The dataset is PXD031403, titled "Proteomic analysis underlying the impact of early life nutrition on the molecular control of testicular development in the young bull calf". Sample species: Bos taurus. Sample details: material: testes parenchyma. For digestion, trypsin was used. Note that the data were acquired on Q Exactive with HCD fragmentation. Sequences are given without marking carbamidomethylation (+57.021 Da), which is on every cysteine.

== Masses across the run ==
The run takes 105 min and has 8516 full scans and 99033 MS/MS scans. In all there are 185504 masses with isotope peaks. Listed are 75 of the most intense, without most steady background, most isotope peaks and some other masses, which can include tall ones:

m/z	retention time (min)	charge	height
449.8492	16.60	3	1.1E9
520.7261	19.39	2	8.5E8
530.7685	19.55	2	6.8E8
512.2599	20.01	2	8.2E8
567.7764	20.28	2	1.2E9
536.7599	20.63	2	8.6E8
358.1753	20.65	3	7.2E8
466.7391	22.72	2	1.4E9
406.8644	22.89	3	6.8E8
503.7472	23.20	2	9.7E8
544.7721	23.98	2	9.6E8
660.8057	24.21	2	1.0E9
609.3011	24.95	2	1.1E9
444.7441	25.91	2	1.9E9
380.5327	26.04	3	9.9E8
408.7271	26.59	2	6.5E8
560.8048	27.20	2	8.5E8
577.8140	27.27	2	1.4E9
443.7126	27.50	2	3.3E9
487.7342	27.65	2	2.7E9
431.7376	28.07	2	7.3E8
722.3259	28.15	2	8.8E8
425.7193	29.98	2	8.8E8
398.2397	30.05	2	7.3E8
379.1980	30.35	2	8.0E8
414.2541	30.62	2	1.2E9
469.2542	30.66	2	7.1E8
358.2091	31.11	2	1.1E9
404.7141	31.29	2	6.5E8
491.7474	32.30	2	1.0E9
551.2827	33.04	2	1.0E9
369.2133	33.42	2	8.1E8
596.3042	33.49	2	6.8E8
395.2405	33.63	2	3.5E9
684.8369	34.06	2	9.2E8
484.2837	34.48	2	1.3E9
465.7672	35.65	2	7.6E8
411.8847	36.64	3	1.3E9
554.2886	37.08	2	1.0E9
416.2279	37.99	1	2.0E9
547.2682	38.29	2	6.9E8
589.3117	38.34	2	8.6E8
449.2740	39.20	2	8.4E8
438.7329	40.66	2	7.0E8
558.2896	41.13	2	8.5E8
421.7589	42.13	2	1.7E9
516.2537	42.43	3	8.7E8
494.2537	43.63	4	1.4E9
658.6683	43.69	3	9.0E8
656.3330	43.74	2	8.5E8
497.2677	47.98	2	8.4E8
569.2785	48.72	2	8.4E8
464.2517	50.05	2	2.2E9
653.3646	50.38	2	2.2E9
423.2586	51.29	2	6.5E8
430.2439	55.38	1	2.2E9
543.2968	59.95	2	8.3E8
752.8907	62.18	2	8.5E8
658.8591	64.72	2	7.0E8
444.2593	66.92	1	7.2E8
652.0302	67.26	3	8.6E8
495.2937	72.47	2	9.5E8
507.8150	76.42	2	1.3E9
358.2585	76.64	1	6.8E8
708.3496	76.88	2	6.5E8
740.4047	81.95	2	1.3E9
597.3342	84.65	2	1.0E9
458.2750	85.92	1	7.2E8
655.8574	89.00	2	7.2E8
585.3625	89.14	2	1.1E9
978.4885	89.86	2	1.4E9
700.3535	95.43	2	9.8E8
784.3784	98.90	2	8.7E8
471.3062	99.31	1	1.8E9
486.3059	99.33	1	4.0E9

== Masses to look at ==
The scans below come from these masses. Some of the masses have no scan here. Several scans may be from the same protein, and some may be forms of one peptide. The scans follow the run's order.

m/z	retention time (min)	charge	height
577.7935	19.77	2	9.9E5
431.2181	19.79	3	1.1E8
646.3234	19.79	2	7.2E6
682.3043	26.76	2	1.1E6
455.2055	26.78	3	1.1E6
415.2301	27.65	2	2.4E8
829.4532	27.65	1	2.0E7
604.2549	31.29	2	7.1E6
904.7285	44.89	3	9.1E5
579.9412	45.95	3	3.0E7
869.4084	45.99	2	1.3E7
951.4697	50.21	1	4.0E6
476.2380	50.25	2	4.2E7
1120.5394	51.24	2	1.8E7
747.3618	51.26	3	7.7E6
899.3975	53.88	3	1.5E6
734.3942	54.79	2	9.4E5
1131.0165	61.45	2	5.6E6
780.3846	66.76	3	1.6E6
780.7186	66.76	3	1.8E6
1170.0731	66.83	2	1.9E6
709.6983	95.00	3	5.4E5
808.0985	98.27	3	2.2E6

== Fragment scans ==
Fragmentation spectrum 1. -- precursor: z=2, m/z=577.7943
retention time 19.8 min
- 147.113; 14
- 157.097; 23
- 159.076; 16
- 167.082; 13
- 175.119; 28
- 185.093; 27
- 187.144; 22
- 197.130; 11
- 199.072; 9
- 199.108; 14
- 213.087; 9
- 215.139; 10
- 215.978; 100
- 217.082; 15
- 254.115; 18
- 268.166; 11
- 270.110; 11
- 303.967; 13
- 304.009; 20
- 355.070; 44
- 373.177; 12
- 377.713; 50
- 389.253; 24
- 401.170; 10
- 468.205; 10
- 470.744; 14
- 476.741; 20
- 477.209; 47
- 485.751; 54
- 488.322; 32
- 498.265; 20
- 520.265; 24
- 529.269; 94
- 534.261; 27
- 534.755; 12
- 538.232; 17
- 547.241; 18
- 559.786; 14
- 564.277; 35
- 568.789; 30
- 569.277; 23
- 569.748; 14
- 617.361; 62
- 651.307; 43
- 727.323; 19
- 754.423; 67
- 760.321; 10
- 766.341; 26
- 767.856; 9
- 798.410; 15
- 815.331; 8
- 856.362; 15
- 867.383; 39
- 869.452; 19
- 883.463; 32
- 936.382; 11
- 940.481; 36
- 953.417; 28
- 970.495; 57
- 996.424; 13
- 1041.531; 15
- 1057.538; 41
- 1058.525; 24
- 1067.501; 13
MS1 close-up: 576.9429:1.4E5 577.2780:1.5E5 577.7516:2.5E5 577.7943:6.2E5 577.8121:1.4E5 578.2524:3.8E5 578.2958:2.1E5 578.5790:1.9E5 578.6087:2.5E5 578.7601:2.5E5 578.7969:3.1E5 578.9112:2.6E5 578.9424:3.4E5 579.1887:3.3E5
Matched peaks: 157.097 [a2], 167.082 [b2-H2O], 175.119 [y1], 185.093 [b2], 187.144 [int TL-CO], 197.130 [int TL-H2O], 199.072 [int SE-H2O], 215.139 [int TL], 217.082 [int SE], 254.115 [b3-H2O], 377.713 [y6^2+], 389.253 [y3], 401.170 [b4], 476.741 [y8-H2O^2+], 485.751 [y8^2+], 488.322 [y4], 520.265 [y9-H2O^2+], 529.269 [y9^2+], 538.232 [b5], 568.789 [prec-H2O^2+], 569.277 [prec-NH3^2+], 617.361 [y5], 754.423 [y6], 766.341 [b7], 867.383 [b8], 883.463 [y7], 970.495 [y8], 1057.538 [y9]
Peptide candidates:
1. PSSEHEVTLR (prob. 0.99)
Protein: MHC class 1 (HD6, Q30291)

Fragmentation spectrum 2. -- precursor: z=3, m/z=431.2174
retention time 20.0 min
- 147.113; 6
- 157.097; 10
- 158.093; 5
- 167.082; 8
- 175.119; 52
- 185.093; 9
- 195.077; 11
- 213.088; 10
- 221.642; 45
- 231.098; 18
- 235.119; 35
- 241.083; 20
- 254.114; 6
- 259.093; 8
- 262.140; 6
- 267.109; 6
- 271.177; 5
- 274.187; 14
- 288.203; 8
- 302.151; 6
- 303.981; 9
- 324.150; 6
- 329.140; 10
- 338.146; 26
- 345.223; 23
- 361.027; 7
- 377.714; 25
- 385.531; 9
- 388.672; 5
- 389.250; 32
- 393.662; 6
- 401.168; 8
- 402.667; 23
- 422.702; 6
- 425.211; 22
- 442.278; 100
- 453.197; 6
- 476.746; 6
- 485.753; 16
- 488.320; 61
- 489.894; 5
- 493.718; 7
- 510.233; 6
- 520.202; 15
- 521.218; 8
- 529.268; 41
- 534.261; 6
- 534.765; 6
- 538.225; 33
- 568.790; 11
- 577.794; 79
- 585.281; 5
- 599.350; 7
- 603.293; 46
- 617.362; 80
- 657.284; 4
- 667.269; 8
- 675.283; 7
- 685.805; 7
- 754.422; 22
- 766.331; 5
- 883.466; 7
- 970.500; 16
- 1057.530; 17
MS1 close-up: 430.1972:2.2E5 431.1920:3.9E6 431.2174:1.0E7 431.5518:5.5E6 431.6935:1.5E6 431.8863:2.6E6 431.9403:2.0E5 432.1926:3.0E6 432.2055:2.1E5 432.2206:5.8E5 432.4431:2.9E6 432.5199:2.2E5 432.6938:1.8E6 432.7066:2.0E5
Compared with scan 1, the neutral mass is about 137.06 Da heavier. The two peak together, so the shorter may have broken off the longer in the ion source. Recurring here: scan 1's y5, y6, y6^2+, y7, y8, y8^2+, y9 and y9^2+. Shifted by that mass: that scan's b4 to 538.225 (b5 here), b5 to 675.283 (b6 here).
Matched peaks: 157.097 [int PS-CO], 158.093 [y1-NH3], 167.082 [int PS-H2O], 175.119 [y1], 185.093 [int PS], 235.119 [b2], 267.109 [int EH], 271.177 [y2-NH3], 288.203 [y2], 329.140 [b6-H2O^2+], 338.146 [b6^2+], 377.714 [y6^2+], 385.531 [y10^3+], 389.250 [y3], 393.662 [b7-H2O^2+], 401.168 [int PSSE], 402.667 [b7^2+], 425.211 [prec-H2O^3+], 476.746 [y8-H2O^2+], 485.753 [y8^2+], 488.320 [y4], 493.718 [b9-H2O^2+], 510.233 [a5], 529.268 [y9^2+], 538.225 [b5], 568.790 [y10-H2O^2+], 577.794 [y10^2+], 599.350 [y5-H2O], 617.362 [y5], 667.269 [int PSSEHE], 675.283 [b6], 754.422 [y6], 883.466 [y7], 970.500 [y8], 1057.530 [y9]
Peptide candidates:
1. HPSSEHEVTLR (prob. 0.99)
Protein: MHC class 1 (HD6, Q30291)

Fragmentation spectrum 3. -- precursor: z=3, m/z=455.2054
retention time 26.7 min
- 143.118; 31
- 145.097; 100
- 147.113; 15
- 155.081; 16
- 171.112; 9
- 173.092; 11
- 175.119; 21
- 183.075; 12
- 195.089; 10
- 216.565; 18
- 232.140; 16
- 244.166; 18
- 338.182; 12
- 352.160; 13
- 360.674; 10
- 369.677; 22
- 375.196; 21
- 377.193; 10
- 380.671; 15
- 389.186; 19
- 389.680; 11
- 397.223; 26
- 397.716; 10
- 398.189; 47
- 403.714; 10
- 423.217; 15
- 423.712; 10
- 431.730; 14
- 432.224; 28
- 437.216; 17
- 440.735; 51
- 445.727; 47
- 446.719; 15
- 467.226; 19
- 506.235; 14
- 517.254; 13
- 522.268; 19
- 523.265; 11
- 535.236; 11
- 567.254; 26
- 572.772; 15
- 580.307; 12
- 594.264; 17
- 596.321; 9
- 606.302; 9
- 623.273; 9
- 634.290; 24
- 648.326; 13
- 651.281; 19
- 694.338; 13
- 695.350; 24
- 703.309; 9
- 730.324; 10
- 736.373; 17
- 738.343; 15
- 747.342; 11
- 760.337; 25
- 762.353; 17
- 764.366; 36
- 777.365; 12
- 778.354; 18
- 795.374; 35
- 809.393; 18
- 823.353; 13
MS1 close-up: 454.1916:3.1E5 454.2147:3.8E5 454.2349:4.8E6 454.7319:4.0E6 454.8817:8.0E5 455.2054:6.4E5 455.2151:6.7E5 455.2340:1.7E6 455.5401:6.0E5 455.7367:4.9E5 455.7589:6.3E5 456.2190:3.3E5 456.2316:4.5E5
Matched peaks: 175.119 [y1], 232.140 [y2], 377.193 [b3], 506.235 [b4], 567.254 [y5], 606.302 [a5], 634.290 [b5]
Peptide candidates:
1. RGYEQYGYDGR (prob. 0.90)
Protein: MHC class 1 (HD6, Q30291)

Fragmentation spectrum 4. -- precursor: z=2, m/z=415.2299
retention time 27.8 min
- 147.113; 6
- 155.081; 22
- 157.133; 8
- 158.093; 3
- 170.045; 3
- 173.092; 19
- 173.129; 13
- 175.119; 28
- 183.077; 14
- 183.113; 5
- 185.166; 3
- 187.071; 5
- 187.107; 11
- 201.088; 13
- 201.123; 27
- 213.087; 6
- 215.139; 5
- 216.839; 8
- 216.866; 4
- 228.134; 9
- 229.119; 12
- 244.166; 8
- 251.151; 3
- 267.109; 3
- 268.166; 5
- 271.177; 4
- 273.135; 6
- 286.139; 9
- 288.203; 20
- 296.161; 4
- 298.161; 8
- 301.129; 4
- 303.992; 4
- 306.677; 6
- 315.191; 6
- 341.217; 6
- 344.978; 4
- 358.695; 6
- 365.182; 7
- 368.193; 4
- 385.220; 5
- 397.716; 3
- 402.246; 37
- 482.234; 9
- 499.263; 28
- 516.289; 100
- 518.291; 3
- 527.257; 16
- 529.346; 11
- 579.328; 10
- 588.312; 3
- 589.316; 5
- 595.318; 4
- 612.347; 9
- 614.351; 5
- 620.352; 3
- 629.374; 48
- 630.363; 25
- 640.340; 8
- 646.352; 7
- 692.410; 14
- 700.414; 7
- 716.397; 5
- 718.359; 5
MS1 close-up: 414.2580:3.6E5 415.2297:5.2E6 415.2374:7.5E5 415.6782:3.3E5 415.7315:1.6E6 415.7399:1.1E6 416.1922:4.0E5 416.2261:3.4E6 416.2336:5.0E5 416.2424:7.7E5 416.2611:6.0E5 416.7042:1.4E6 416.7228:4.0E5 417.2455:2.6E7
Matched peaks: 158.093 [y1-NH3], 173.092 [a2], 175.119 [y1], 183.077 [b2-H2O], 201.088 [b2], 228.134 [int LN], 271.177 [y2-NH3], 288.203 [y2], 296.161 [b3-H2O], 306.677 [y5-NH3^2+], 315.191 [y5^2+], 385.220 [y3-NH3], 402.246 [y3], 499.263 [y4-NH3], 516.289 [y4], 612.347 [y5-NH3], 629.374 [y5], 700.414 [y6]
Peptide candidates:
1. EALNNLR (prob. 0.99)
Protein: MHC class 1 (HD6, Q30291)

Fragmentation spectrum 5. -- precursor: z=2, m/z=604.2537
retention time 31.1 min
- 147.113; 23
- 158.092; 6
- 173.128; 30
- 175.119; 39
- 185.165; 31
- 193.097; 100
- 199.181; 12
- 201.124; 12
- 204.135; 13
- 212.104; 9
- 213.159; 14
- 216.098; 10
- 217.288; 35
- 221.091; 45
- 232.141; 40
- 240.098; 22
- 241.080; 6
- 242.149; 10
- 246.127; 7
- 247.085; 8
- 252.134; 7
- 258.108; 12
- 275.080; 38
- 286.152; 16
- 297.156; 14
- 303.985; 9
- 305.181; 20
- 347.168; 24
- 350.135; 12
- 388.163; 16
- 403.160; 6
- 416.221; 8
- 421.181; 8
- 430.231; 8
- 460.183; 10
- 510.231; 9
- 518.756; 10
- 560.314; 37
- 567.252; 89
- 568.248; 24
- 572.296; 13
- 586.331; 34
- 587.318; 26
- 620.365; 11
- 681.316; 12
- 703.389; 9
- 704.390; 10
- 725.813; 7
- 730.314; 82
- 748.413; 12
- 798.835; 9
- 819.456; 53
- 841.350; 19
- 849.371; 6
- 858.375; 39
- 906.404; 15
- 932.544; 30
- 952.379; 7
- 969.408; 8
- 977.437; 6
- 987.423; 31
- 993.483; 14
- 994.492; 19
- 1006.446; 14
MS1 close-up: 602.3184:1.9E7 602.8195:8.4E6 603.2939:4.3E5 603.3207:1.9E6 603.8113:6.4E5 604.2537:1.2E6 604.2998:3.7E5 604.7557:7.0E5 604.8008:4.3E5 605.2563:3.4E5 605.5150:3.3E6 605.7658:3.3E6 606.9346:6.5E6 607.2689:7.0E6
Compared with scan 3, the neutral mass is about 156.10 Da lighter. Shared peaks include scan 3's y1, y2 and y5. Shifted by that mass: scan 3's b3 to 221.091 (b2 here), b4 to 350.135 (b3 here).
Matched peaks: 158.092 [y1-NH3], 175.119 [y1], 193.097 [a2], 221.091 [b2], 232.141 [y2], 240.098 [int EQ-H2O], 258.108 [int EQ], 347.168 [y3], 350.135 [b3], 421.181 [y7-NH3^2+], 460.183 [b4-H2O], 510.231 [y4], 567.252 [y5], 730.314 [y6], 841.350 [y7-NH3], 858.375 [y7], 969.408 [y8-H2O], 987.423 [y8]
Peptide candidates:
1. GYEQYGYDGR (prob. 0.99)
Protein: MHC class 1 (HD6, Q30291)
Probably co-isolated: NCIAQTSSVVK (2+), giving 147.113 [y1], 275.080 [b2], 388.163 [b3], 620.365 [y6], 819.456 [y8], 932.544 [y9]

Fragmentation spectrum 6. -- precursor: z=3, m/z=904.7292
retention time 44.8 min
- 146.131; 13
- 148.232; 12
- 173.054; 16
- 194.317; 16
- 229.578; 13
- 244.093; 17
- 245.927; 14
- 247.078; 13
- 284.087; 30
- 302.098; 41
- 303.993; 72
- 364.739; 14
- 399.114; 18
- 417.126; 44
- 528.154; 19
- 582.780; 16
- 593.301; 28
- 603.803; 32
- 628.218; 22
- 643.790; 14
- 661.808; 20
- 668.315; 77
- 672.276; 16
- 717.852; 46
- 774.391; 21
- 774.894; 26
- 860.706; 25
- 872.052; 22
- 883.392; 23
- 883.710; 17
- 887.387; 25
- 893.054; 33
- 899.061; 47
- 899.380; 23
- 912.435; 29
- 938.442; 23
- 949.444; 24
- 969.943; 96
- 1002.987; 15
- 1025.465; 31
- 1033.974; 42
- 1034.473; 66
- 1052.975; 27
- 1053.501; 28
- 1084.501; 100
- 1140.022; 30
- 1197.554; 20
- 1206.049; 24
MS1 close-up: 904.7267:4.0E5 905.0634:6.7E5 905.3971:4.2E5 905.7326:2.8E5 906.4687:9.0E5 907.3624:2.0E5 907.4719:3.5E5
Matched peaks: 173.054 [b2], 244.093 [int DQ], 284.087 [b3-H2O], 302.098 [b3], 399.114 [b4-H2O], 417.126 [b4], 528.154 [b5-NH3], 593.301 [y5], 603.803 [y11^2+], 628.218 [b6-H2O], 668.315 [y12^2+], 717.852 [y13^2+], 774.391 [y14^2+], 774.894 [y14^2+ isotope], 883.392 [prec-CH4SO^3+], 899.061 [prec-NH3^3+], 912.435 [y16^2+], 949.444 [y9], 969.943 [y17^2+], 1025.465 [y18-NH3^2+], 1033.974 [y18^2+], 1034.473 [y18^2+ isotope], 1084.501 [y19^2+], 1140.022 [y20-NH3^2+], 1206.049 [y21^2+]
Peptide candidates:
1. N(deam)GEDQTQDM(ox)ELVETRPSGDGNFQK (prob. 0.99)
Protein: MHC class 1 (HD6, Q30291)

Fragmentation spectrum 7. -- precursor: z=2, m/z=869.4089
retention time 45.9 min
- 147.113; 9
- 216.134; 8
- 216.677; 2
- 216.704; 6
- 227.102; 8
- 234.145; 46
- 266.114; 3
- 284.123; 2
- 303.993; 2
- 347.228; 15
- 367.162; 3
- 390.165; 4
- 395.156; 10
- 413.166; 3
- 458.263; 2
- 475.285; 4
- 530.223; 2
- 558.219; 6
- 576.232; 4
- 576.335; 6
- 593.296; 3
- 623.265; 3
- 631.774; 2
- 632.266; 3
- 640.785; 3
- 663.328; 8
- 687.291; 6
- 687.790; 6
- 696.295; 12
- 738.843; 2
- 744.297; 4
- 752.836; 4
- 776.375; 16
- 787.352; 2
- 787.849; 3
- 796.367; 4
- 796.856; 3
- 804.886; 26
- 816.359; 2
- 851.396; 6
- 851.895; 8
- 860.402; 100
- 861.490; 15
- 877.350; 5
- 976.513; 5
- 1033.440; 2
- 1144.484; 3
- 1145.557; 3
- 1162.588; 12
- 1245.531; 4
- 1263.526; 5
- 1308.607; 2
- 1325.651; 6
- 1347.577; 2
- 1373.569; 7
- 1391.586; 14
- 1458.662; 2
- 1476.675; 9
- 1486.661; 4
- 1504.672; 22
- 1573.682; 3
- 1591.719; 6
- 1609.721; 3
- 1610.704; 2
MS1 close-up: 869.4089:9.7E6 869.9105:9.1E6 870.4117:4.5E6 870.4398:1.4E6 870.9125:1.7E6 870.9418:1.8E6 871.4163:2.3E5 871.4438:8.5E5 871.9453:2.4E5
Matched peaks: 147.113 [y1], 216.134 [y2-H2O], 227.102 [int PE], 234.145 [y2], 266.114 [b3-H2O], 284.123 [b3], 347.228 [y3], 390.165 [int PEY], 395.156 [b4-H2O], 413.166 [b4], 458.263 [y4-NH3], 475.285 [y4], 558.219 [b5-H2O], 576.232 [b5], 576.335 [y5], 623.265 [b10-H2O^2+], 632.266 [b10^2+], 663.328 [y10^2+], 687.291 [b11-H2O^2+], 687.790 [b11-NH3^2+], 696.295 [b11^2+], 744.297 [b6-H2O], 752.836 [b12^2+], 776.375 [y12^2+], 787.352 [b13-H2O^2+], 787.849 [b13-NH3^2+], 804.886 [y13^2+], 860.402 [prec-H2O^2+], 976.513 [y8], 1033.440 [b8], 1144.484 [b9-H2O], 1145.557 [y9-NH3], 1162.588 [y9], 1245.531 [b10-H2O], 1263.526 [b10], 1308.607 [y10-NH3], 1325.651 [y10], 1373.569 [b11-H2O], 1391.586 [b11], 1476.675 [a12], 1486.661 [b12-H2O], 1504.672 [b12], 1573.682 [b13-H2O], 1591.719 [b13]
Peptide candidates:
1. EGPEYWDRETQISK (prob. 0.99)
Protein: MHC class 1 (HD6, Q30291)

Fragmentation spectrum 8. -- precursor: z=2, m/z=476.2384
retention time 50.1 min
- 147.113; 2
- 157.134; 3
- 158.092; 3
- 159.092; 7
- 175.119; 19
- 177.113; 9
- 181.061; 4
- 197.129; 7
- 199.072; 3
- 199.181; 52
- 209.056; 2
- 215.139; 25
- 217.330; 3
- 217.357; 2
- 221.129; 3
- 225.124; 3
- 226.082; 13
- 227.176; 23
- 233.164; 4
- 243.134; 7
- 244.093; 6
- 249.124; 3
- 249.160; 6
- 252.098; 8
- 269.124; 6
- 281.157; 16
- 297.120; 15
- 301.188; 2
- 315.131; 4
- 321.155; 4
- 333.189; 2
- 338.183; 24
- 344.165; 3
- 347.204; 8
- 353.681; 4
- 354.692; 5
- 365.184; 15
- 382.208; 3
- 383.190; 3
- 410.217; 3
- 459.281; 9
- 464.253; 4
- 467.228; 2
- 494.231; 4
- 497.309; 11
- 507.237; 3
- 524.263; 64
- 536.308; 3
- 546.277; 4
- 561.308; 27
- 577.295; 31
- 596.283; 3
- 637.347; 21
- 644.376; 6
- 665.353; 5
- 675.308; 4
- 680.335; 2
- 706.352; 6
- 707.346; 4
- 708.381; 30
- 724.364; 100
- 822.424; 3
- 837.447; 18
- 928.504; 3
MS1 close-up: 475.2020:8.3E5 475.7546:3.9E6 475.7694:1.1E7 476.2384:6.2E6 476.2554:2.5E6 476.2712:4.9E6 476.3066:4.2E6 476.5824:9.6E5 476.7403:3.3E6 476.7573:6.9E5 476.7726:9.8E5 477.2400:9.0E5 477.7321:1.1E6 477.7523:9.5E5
Matched peaks: 158.092 [y1-NH3], 159.092 [Imm-W], 175.119 [y1], 226.082 [b2-H2O], 244.093 [b2], 297.120 [b3-H2O], 315.131 [b3], 321.155 [y2-NH3], 338.183 [y2], 354.692 [y5^2+], 467.228 [prec-H2O^2+], 507.237 [y3-NH3], 524.263 [y3], 596.283 [b5-H2O], 637.347 [y4], 708.381 [y5], 822.424 [y6]
Peptide candidates:
1. ENALWYR (prob. 0.99)
Protein: MHC class 1 (HD6, Q30291)

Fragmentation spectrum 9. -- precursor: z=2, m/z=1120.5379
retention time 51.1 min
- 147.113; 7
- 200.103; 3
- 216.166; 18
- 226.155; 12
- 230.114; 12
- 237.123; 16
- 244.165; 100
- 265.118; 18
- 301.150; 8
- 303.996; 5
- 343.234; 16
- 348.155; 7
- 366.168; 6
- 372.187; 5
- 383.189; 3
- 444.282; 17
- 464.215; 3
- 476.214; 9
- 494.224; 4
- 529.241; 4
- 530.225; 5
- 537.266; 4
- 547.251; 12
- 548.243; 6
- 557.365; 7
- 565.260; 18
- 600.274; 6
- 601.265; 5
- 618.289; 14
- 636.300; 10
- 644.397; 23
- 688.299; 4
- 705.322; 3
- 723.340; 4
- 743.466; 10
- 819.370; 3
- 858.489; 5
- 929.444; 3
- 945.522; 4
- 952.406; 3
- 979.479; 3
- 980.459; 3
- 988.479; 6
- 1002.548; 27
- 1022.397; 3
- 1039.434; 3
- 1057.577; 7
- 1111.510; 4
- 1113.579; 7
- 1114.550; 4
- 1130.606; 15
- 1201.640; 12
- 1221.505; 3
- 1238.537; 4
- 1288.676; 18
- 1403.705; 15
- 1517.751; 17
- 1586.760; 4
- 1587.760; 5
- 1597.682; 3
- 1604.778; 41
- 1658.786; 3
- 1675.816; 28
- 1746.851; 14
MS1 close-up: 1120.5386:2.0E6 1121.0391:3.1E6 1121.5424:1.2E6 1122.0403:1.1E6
Matched peaks: 147.113 [y1], 200.103 [int QA], 226.155 [y2-H2O], 230.114 [int TQ], 237.123 [a2], 244.165 [y2], 265.118 [b2], 301.150 [int TQA], 343.234 [y3], 348.155 [b3-H2O], 366.168 [b3], 372.187 [int TQAA], 444.282 [y4], 464.215 [int YTQA], 476.214 [b4-H2O], 494.224 [b4], 537.266 [a5], 547.251 [b5-H2O], 557.365 [y5], 565.260 [b5], 618.289 [b6-H2O], 636.300 [b6], 644.397 [y6], 705.322 [b7-H2O], 723.340 [b7], 743.466 [y7], 819.370 [b8-H2O], 858.489 [y8], 929.444 [y19-NH3^2+], 945.522 [y9], 952.406 [b9], 979.479 [y20-H2O^2+], 988.479 [y20^2+], 1002.548 [y10], 1022.397 [b10-NH3], 1039.434 [b10], 1113.579 [y11-NH3], 1130.606 [y11], 1201.640 [y12], 1221.505 [b12-NH3], 1238.537 [b12], 1288.676 [y13], 1403.705 [y14], 1517.751 [y15], 1586.760 [y16-H2O], 1587.760 [y16-NH3], 1604.778 [y16], 1658.786 [y17-NH3], 1675.816 [y17], 1746.851 [y18]
Peptide candidates:
1. TYTQAASNDSAQGSDVSLTVPK (prob. 0.99)
Protein: MHC class 1 (HD6, Q30291)

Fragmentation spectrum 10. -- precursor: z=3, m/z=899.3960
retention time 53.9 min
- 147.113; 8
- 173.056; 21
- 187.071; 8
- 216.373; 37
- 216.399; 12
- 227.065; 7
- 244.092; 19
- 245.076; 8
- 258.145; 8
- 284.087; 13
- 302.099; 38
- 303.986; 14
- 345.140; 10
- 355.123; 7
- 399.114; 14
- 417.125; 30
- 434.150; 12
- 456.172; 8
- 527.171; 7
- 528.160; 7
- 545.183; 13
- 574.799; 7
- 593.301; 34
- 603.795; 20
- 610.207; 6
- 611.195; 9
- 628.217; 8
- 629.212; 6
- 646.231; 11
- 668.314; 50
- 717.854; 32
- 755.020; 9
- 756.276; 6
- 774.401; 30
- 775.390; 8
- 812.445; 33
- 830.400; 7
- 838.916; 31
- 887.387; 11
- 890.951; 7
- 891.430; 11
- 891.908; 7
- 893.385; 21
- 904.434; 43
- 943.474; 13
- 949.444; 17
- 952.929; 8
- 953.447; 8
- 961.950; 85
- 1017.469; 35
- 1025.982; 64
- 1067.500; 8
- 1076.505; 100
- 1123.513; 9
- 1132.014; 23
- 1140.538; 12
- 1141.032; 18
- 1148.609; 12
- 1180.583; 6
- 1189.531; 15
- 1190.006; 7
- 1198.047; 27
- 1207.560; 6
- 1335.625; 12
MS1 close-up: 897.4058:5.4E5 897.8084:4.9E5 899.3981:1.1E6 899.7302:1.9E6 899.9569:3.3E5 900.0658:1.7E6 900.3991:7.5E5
Relative to scan 6, this peptide measures about 16.00 Da lighter. Recurring here: that scan's b3, b4, y5, y9, y11^2+, y12^2+, y13^2+ and y14^2+. Moved by the same mass, divided by the ion's charge: scan 6's y16^2+ to 904.434, y17^2+ to 961.950, y18^2+ to 1025.982, y19^2+ to 1076.505, y21^2+ to 1198.047.
Matched peaks: 147.113 [y1], 173.056 [b2], 187.071 [int GE], 227.065 [int ED-H2O], 244.092 [int DQ], 245.076 [int ED], 258.145 [y2-NH3], 284.087 [b3-H2O], 302.099 [b3], 345.140 [int DQT], 399.114 [b4-H2O], 417.125 [b4], 527.171 [b5-H2O], 528.160 [b5-NH3], 545.183 [b5], 593.301 [y5], 603.795 [y11^2+], 628.217 [b6-H2O], 629.212 [b6-NH3], 646.231 [b6], 668.314 [y12^2+], 717.854 [y13^2+], 756.276 [b7-H2O], 774.401 [y14^2+], 830.400 [y15-NH3^2+], 838.916 [y15^2+], 893.385 [prec-H2O^3+], 904.434 [y16^2+], 949.444 [y9], 953.447 [y17-NH3^2+], 961.950 [y17^2+], 1017.469 [y18-NH3^2+], 1025.982 [y18^2+], 1067.500 [y19-H2O^2+], 1076.505 [y19^2+], 1132.014 [y20-NH3^2+], 1140.538 [y20^2+], 1141.032 [y20^2+ isotope], 1189.531 [y21-NH3^2+], 1198.047 [y21^2+], 1335.625 [y12]
Peptide candidates:
1. N(deam)GEDQTQDMELVETRPSGDGNFQK (prob. 0.99)
Protein: MHC class 1 (HD6, Q30291)

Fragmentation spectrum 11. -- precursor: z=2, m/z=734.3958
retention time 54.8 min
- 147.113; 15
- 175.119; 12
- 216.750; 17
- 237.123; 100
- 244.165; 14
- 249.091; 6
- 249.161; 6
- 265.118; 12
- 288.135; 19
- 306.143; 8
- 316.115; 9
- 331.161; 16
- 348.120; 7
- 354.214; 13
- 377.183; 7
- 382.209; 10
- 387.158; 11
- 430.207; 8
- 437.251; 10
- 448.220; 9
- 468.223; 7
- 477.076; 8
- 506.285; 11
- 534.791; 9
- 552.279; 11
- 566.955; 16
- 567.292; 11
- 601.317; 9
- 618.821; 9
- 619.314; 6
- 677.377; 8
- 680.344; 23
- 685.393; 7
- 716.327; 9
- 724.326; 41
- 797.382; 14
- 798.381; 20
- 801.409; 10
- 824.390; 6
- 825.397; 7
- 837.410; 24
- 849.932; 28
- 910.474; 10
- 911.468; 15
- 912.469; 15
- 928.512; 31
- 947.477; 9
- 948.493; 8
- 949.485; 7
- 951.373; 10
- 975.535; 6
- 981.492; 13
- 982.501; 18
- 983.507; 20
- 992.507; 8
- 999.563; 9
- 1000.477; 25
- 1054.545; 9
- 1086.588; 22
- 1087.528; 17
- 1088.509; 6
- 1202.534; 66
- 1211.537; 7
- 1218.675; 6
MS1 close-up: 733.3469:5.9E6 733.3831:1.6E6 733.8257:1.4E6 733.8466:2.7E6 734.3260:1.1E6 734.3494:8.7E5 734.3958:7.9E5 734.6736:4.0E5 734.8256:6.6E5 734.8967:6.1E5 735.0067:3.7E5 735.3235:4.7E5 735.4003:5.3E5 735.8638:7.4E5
Matched peaks: 147.113 [y1], 354.214 [a5], 382.209 [b5], 534.791 [y10-H2O^2+], 619.314 [b8-H2O], 677.377 [y13^2+], 911.468 [y8-NH3], 912.469 [y8-NH3 isotope], 928.512 [y8], 999.563 [y9], 1086.588 [y10]
Peptide candidates:
1. GGPGLSAPSLVEQQK (prob. 0.90)
Protein: Death-inducer obliterator 1 (DIDO1, E1BCR2)
Probably co-isolated: TYDSYLGDDYVR (2+), giving 175.119 [y1], 265.118 [b2], 437.251 [y3], 552.279 [y4], 724.326 [y6], 837.410 [y7], 1000.477 [y8], 1202.534 [y10]

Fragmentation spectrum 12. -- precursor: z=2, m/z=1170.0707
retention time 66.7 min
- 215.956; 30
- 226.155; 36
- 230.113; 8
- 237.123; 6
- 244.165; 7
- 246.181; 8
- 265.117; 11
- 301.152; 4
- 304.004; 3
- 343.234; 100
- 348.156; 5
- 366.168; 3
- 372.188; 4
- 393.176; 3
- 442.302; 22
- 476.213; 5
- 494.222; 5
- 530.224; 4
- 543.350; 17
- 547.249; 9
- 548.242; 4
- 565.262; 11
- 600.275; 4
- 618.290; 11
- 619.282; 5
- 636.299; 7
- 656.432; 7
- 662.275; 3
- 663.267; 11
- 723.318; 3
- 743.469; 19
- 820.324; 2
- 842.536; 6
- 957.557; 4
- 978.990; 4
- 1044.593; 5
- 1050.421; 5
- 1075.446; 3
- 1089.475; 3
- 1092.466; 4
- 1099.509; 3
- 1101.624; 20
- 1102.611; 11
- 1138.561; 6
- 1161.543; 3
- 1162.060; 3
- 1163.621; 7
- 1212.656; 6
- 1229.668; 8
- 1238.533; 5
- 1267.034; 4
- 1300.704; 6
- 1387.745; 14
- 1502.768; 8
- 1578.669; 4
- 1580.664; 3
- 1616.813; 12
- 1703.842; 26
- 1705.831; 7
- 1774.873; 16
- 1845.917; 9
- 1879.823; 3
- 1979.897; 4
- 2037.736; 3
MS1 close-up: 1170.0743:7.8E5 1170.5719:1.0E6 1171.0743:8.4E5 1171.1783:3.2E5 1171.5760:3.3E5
Relative to scan 9, the neutral mass is about 99.07 Da heavier. Recurring here: that scan's b2, b3, b4, b5, b6 and b12. Moved by the same mass: scan 9's y1 to 246.181 (y2 here), y2 to 343.234 (y3 here), y3 to 442.302 (y4 here), y4 to 543.350 (y5 here), y5 to 656.432 (y6 here).
Matched peaks: 226.155 [int PK], 230.113 [int TQ], 237.123 [a2], 246.181 [y2], 265.117 [b2], 301.152 [int TQA], 343.234 [y3], 348.156 [b3-H2O], 366.168 [b3], 372.188 [int TQAA], 393.176 [int YTQ], 442.302 [y4], 476.213 [b4-H2O], 494.222 [b4], 543.350 [y5], 547.249 [b5-H2O], 548.242 [b5-NH3], 565.262 [b5], 618.290 [b6-H2O], 619.282 [b6-NH3], 636.299 [b6], 656.432 [y6], 723.318 [b7], 743.469 [y7], 842.536 [y8], 957.557 [y9], 978.990 [y20-NH3^2+], 1044.593 [y10], 1092.466 [b11-H2O], 1101.624 [y11], 1161.543 [prec-NH3^2+], 1212.656 [y12-NH3], 1229.668 [y12], 1238.533 [b12], 1300.704 [y13], 1387.745 [y14], 1502.768 [y15], 1578.669 [b16-H2O], 1616.813 [y16], 1703.842 [y17], 1774.873 [y18], 1845.917 [y19], 1879.823 [b19-H2O], 1979.897 [b20-NH3]
Peptide candidates:
1. TYTQAASNDSAQGSDVSLTVPKV (prob. 0.99)
Protein: MHC class 1 (HD6, Q30291)

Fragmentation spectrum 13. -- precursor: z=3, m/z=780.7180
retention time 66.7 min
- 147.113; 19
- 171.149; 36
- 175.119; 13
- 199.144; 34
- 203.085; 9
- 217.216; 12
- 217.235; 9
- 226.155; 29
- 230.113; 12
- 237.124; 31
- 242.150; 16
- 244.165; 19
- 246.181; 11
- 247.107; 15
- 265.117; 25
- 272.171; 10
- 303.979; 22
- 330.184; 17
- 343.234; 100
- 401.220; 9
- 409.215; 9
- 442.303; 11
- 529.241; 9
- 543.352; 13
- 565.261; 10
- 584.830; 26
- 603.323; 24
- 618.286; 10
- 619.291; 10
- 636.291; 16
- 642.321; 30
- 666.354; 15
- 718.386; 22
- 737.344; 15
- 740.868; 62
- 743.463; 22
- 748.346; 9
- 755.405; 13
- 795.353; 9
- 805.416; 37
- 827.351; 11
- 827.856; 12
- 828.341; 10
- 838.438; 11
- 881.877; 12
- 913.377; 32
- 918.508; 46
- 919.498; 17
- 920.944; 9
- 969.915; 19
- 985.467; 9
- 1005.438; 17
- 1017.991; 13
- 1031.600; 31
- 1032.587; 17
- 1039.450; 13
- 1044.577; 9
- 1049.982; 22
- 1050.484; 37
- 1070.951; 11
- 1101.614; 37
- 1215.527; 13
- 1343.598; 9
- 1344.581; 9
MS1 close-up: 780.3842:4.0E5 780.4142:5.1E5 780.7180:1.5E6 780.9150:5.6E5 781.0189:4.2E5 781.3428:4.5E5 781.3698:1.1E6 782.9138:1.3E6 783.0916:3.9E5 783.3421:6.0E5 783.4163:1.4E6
Matched peaks: 230.113 [int AAS], 237.124 [a2], 246.181 [y2], 247.107 [b2-H2O], 265.117 [b2], 343.234 [y3], 442.303 [y4], 543.352 [y5], 565.261 [b5], 618.286 [b6-H2O], 619.291 [b6-H2O isotope], 636.291 [b6], 743.463 [y7], 1039.450 [b10], 1044.577 [y10], 1101.614 [y11]
Peptide candidates:
1. TYTQAASNDSAQGSDVSLTVPKV with an M+1 precursor (prob. 0.98)
Protein: MHC class 1 (HD6, Q30291)

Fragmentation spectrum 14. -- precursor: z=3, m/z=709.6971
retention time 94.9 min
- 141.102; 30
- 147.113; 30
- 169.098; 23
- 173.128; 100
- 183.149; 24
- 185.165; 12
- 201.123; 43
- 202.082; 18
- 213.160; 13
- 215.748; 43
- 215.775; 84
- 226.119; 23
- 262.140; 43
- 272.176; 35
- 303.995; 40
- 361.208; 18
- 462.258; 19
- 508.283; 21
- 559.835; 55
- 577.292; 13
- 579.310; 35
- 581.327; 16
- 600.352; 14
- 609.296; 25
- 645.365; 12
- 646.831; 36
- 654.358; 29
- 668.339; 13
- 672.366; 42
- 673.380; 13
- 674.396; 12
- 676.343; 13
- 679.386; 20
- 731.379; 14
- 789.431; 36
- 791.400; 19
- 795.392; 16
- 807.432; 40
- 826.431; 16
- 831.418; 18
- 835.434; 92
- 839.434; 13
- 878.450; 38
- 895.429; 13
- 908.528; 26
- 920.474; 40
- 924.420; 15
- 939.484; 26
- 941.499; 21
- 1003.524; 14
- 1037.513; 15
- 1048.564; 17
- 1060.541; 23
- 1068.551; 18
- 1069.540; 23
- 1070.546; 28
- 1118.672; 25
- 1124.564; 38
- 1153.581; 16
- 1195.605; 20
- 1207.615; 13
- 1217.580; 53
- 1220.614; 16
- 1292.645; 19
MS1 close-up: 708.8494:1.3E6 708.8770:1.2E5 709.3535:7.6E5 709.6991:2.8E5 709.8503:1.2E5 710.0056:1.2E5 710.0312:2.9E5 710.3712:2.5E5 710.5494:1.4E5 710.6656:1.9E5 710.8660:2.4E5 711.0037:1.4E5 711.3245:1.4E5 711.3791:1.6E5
Matched peaks: 147.113 [y1], 226.119 [int PAG], 262.140 [y2], 462.258 [y4], 646.831 [y12^2+], 654.358 [b6-H2O], 672.366 [b6], 789.431 [y7], 807.432 [a7], 835.434 [b7], 920.474 [y8], 1003.524 [b9], 1060.541 [b10], 1124.564 [y10], 1195.605 [y11], 1207.615 [b11], 1292.645 [y12]
Peptide candidates:
1. VRTDVTYPAGFMDVISIDK (prob. 0.99)
Protein: a variant or close relative of Small ribosomal subunit protein eS4 (RPS4, P79103)

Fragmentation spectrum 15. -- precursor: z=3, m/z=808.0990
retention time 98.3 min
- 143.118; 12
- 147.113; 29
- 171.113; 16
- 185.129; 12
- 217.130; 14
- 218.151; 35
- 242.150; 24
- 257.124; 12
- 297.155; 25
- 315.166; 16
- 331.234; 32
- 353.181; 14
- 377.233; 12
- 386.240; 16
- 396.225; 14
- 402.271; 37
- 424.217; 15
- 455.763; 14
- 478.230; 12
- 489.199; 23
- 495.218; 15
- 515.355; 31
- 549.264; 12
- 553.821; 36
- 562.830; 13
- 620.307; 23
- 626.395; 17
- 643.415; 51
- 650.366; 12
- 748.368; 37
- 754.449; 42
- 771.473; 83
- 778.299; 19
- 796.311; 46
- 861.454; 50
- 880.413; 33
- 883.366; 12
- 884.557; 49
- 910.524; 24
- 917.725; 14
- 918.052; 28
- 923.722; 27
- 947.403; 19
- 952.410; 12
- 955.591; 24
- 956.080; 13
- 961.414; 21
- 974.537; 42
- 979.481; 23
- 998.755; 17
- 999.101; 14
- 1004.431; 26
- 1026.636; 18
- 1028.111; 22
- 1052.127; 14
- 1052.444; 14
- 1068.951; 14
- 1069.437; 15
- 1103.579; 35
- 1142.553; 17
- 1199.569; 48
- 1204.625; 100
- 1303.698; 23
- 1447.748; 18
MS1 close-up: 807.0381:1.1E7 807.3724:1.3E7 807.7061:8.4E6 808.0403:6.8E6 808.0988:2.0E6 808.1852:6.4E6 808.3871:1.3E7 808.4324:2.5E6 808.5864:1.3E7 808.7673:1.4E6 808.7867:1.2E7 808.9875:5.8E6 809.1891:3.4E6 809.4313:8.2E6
Matched peaks: 455.763 [b8^2+], 553.821 [b10-H2O^2+], 562.830 [b10^2+], 650.366 [b6], 748.368 [y6-NH3], 880.413 [y7], 910.524 [b8], 979.481 [y8], 1142.553 [y9], 1199.569 [y10]
Peptide candidates:
1. PGLREPLFITVGYVDDTQFVR (prob. 0.90)
Protein: MHC class 1 (HD6, Q30291)

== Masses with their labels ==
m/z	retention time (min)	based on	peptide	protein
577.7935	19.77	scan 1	PSSEHEVTLR	HD6
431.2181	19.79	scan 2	HPSSEHEVTLR	HD6
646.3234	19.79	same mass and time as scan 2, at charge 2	HPSSEHEVTLR	HD6
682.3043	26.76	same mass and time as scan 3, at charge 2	RGYEQYGYDGR	HD6
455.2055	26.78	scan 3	RGYEQYGYDGR	HD6
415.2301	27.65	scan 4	EALNNLR	HD6
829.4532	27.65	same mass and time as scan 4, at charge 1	EALNNLR	HD6
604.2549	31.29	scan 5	GYEQYGYDGR	HD6
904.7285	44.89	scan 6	N(deam)GEDQTQDM(ox)ELVETRPSGDGNFQK	HD6
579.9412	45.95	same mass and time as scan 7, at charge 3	EGPEYWDRETQISK	HD6
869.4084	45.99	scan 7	EGPEYWDRETQISK	HD6
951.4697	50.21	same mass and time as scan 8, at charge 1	ENALWYR	HD6
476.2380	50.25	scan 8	ENALWYR	HD6
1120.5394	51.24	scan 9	TYTQAASNDSAQGSDVSLTVPK	HD6
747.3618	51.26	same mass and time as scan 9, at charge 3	TYTQAASNDSAQGSDVSLTVPK	HD6
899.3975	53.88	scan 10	N(deam)GEDQTQDMELVETRPSGDGNFQK	HD6
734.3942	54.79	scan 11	GGPGLSAPSLVEQQK	DIDO1
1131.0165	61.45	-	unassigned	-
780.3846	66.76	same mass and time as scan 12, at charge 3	TYTQAASNDSAQGSDVSLTVPKV	HD6
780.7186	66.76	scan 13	TYTQAASNDSAQGSDVSLTVPKV with an M+1 precursor	HD6
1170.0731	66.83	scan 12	TYTQAASNDSAQGSDVSLTVPKV	HD6
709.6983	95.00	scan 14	VRTDVTYPAGFMDVISIDK	a variant or close relative of RPS4
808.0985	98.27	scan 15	PGLREPLFITVGYVDDTQFVR	HD6

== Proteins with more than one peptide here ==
- Scans 1, 2, 3, 4, 5, 6, 7, 8, 9, 10, 12, 13 and 15: 11 peptides of MHC class 1 (HD6, Q30291). These scans cover residues 36-56, 76-103, 132-142, 213-223, 241-264 and 336-358 of its 358 residues.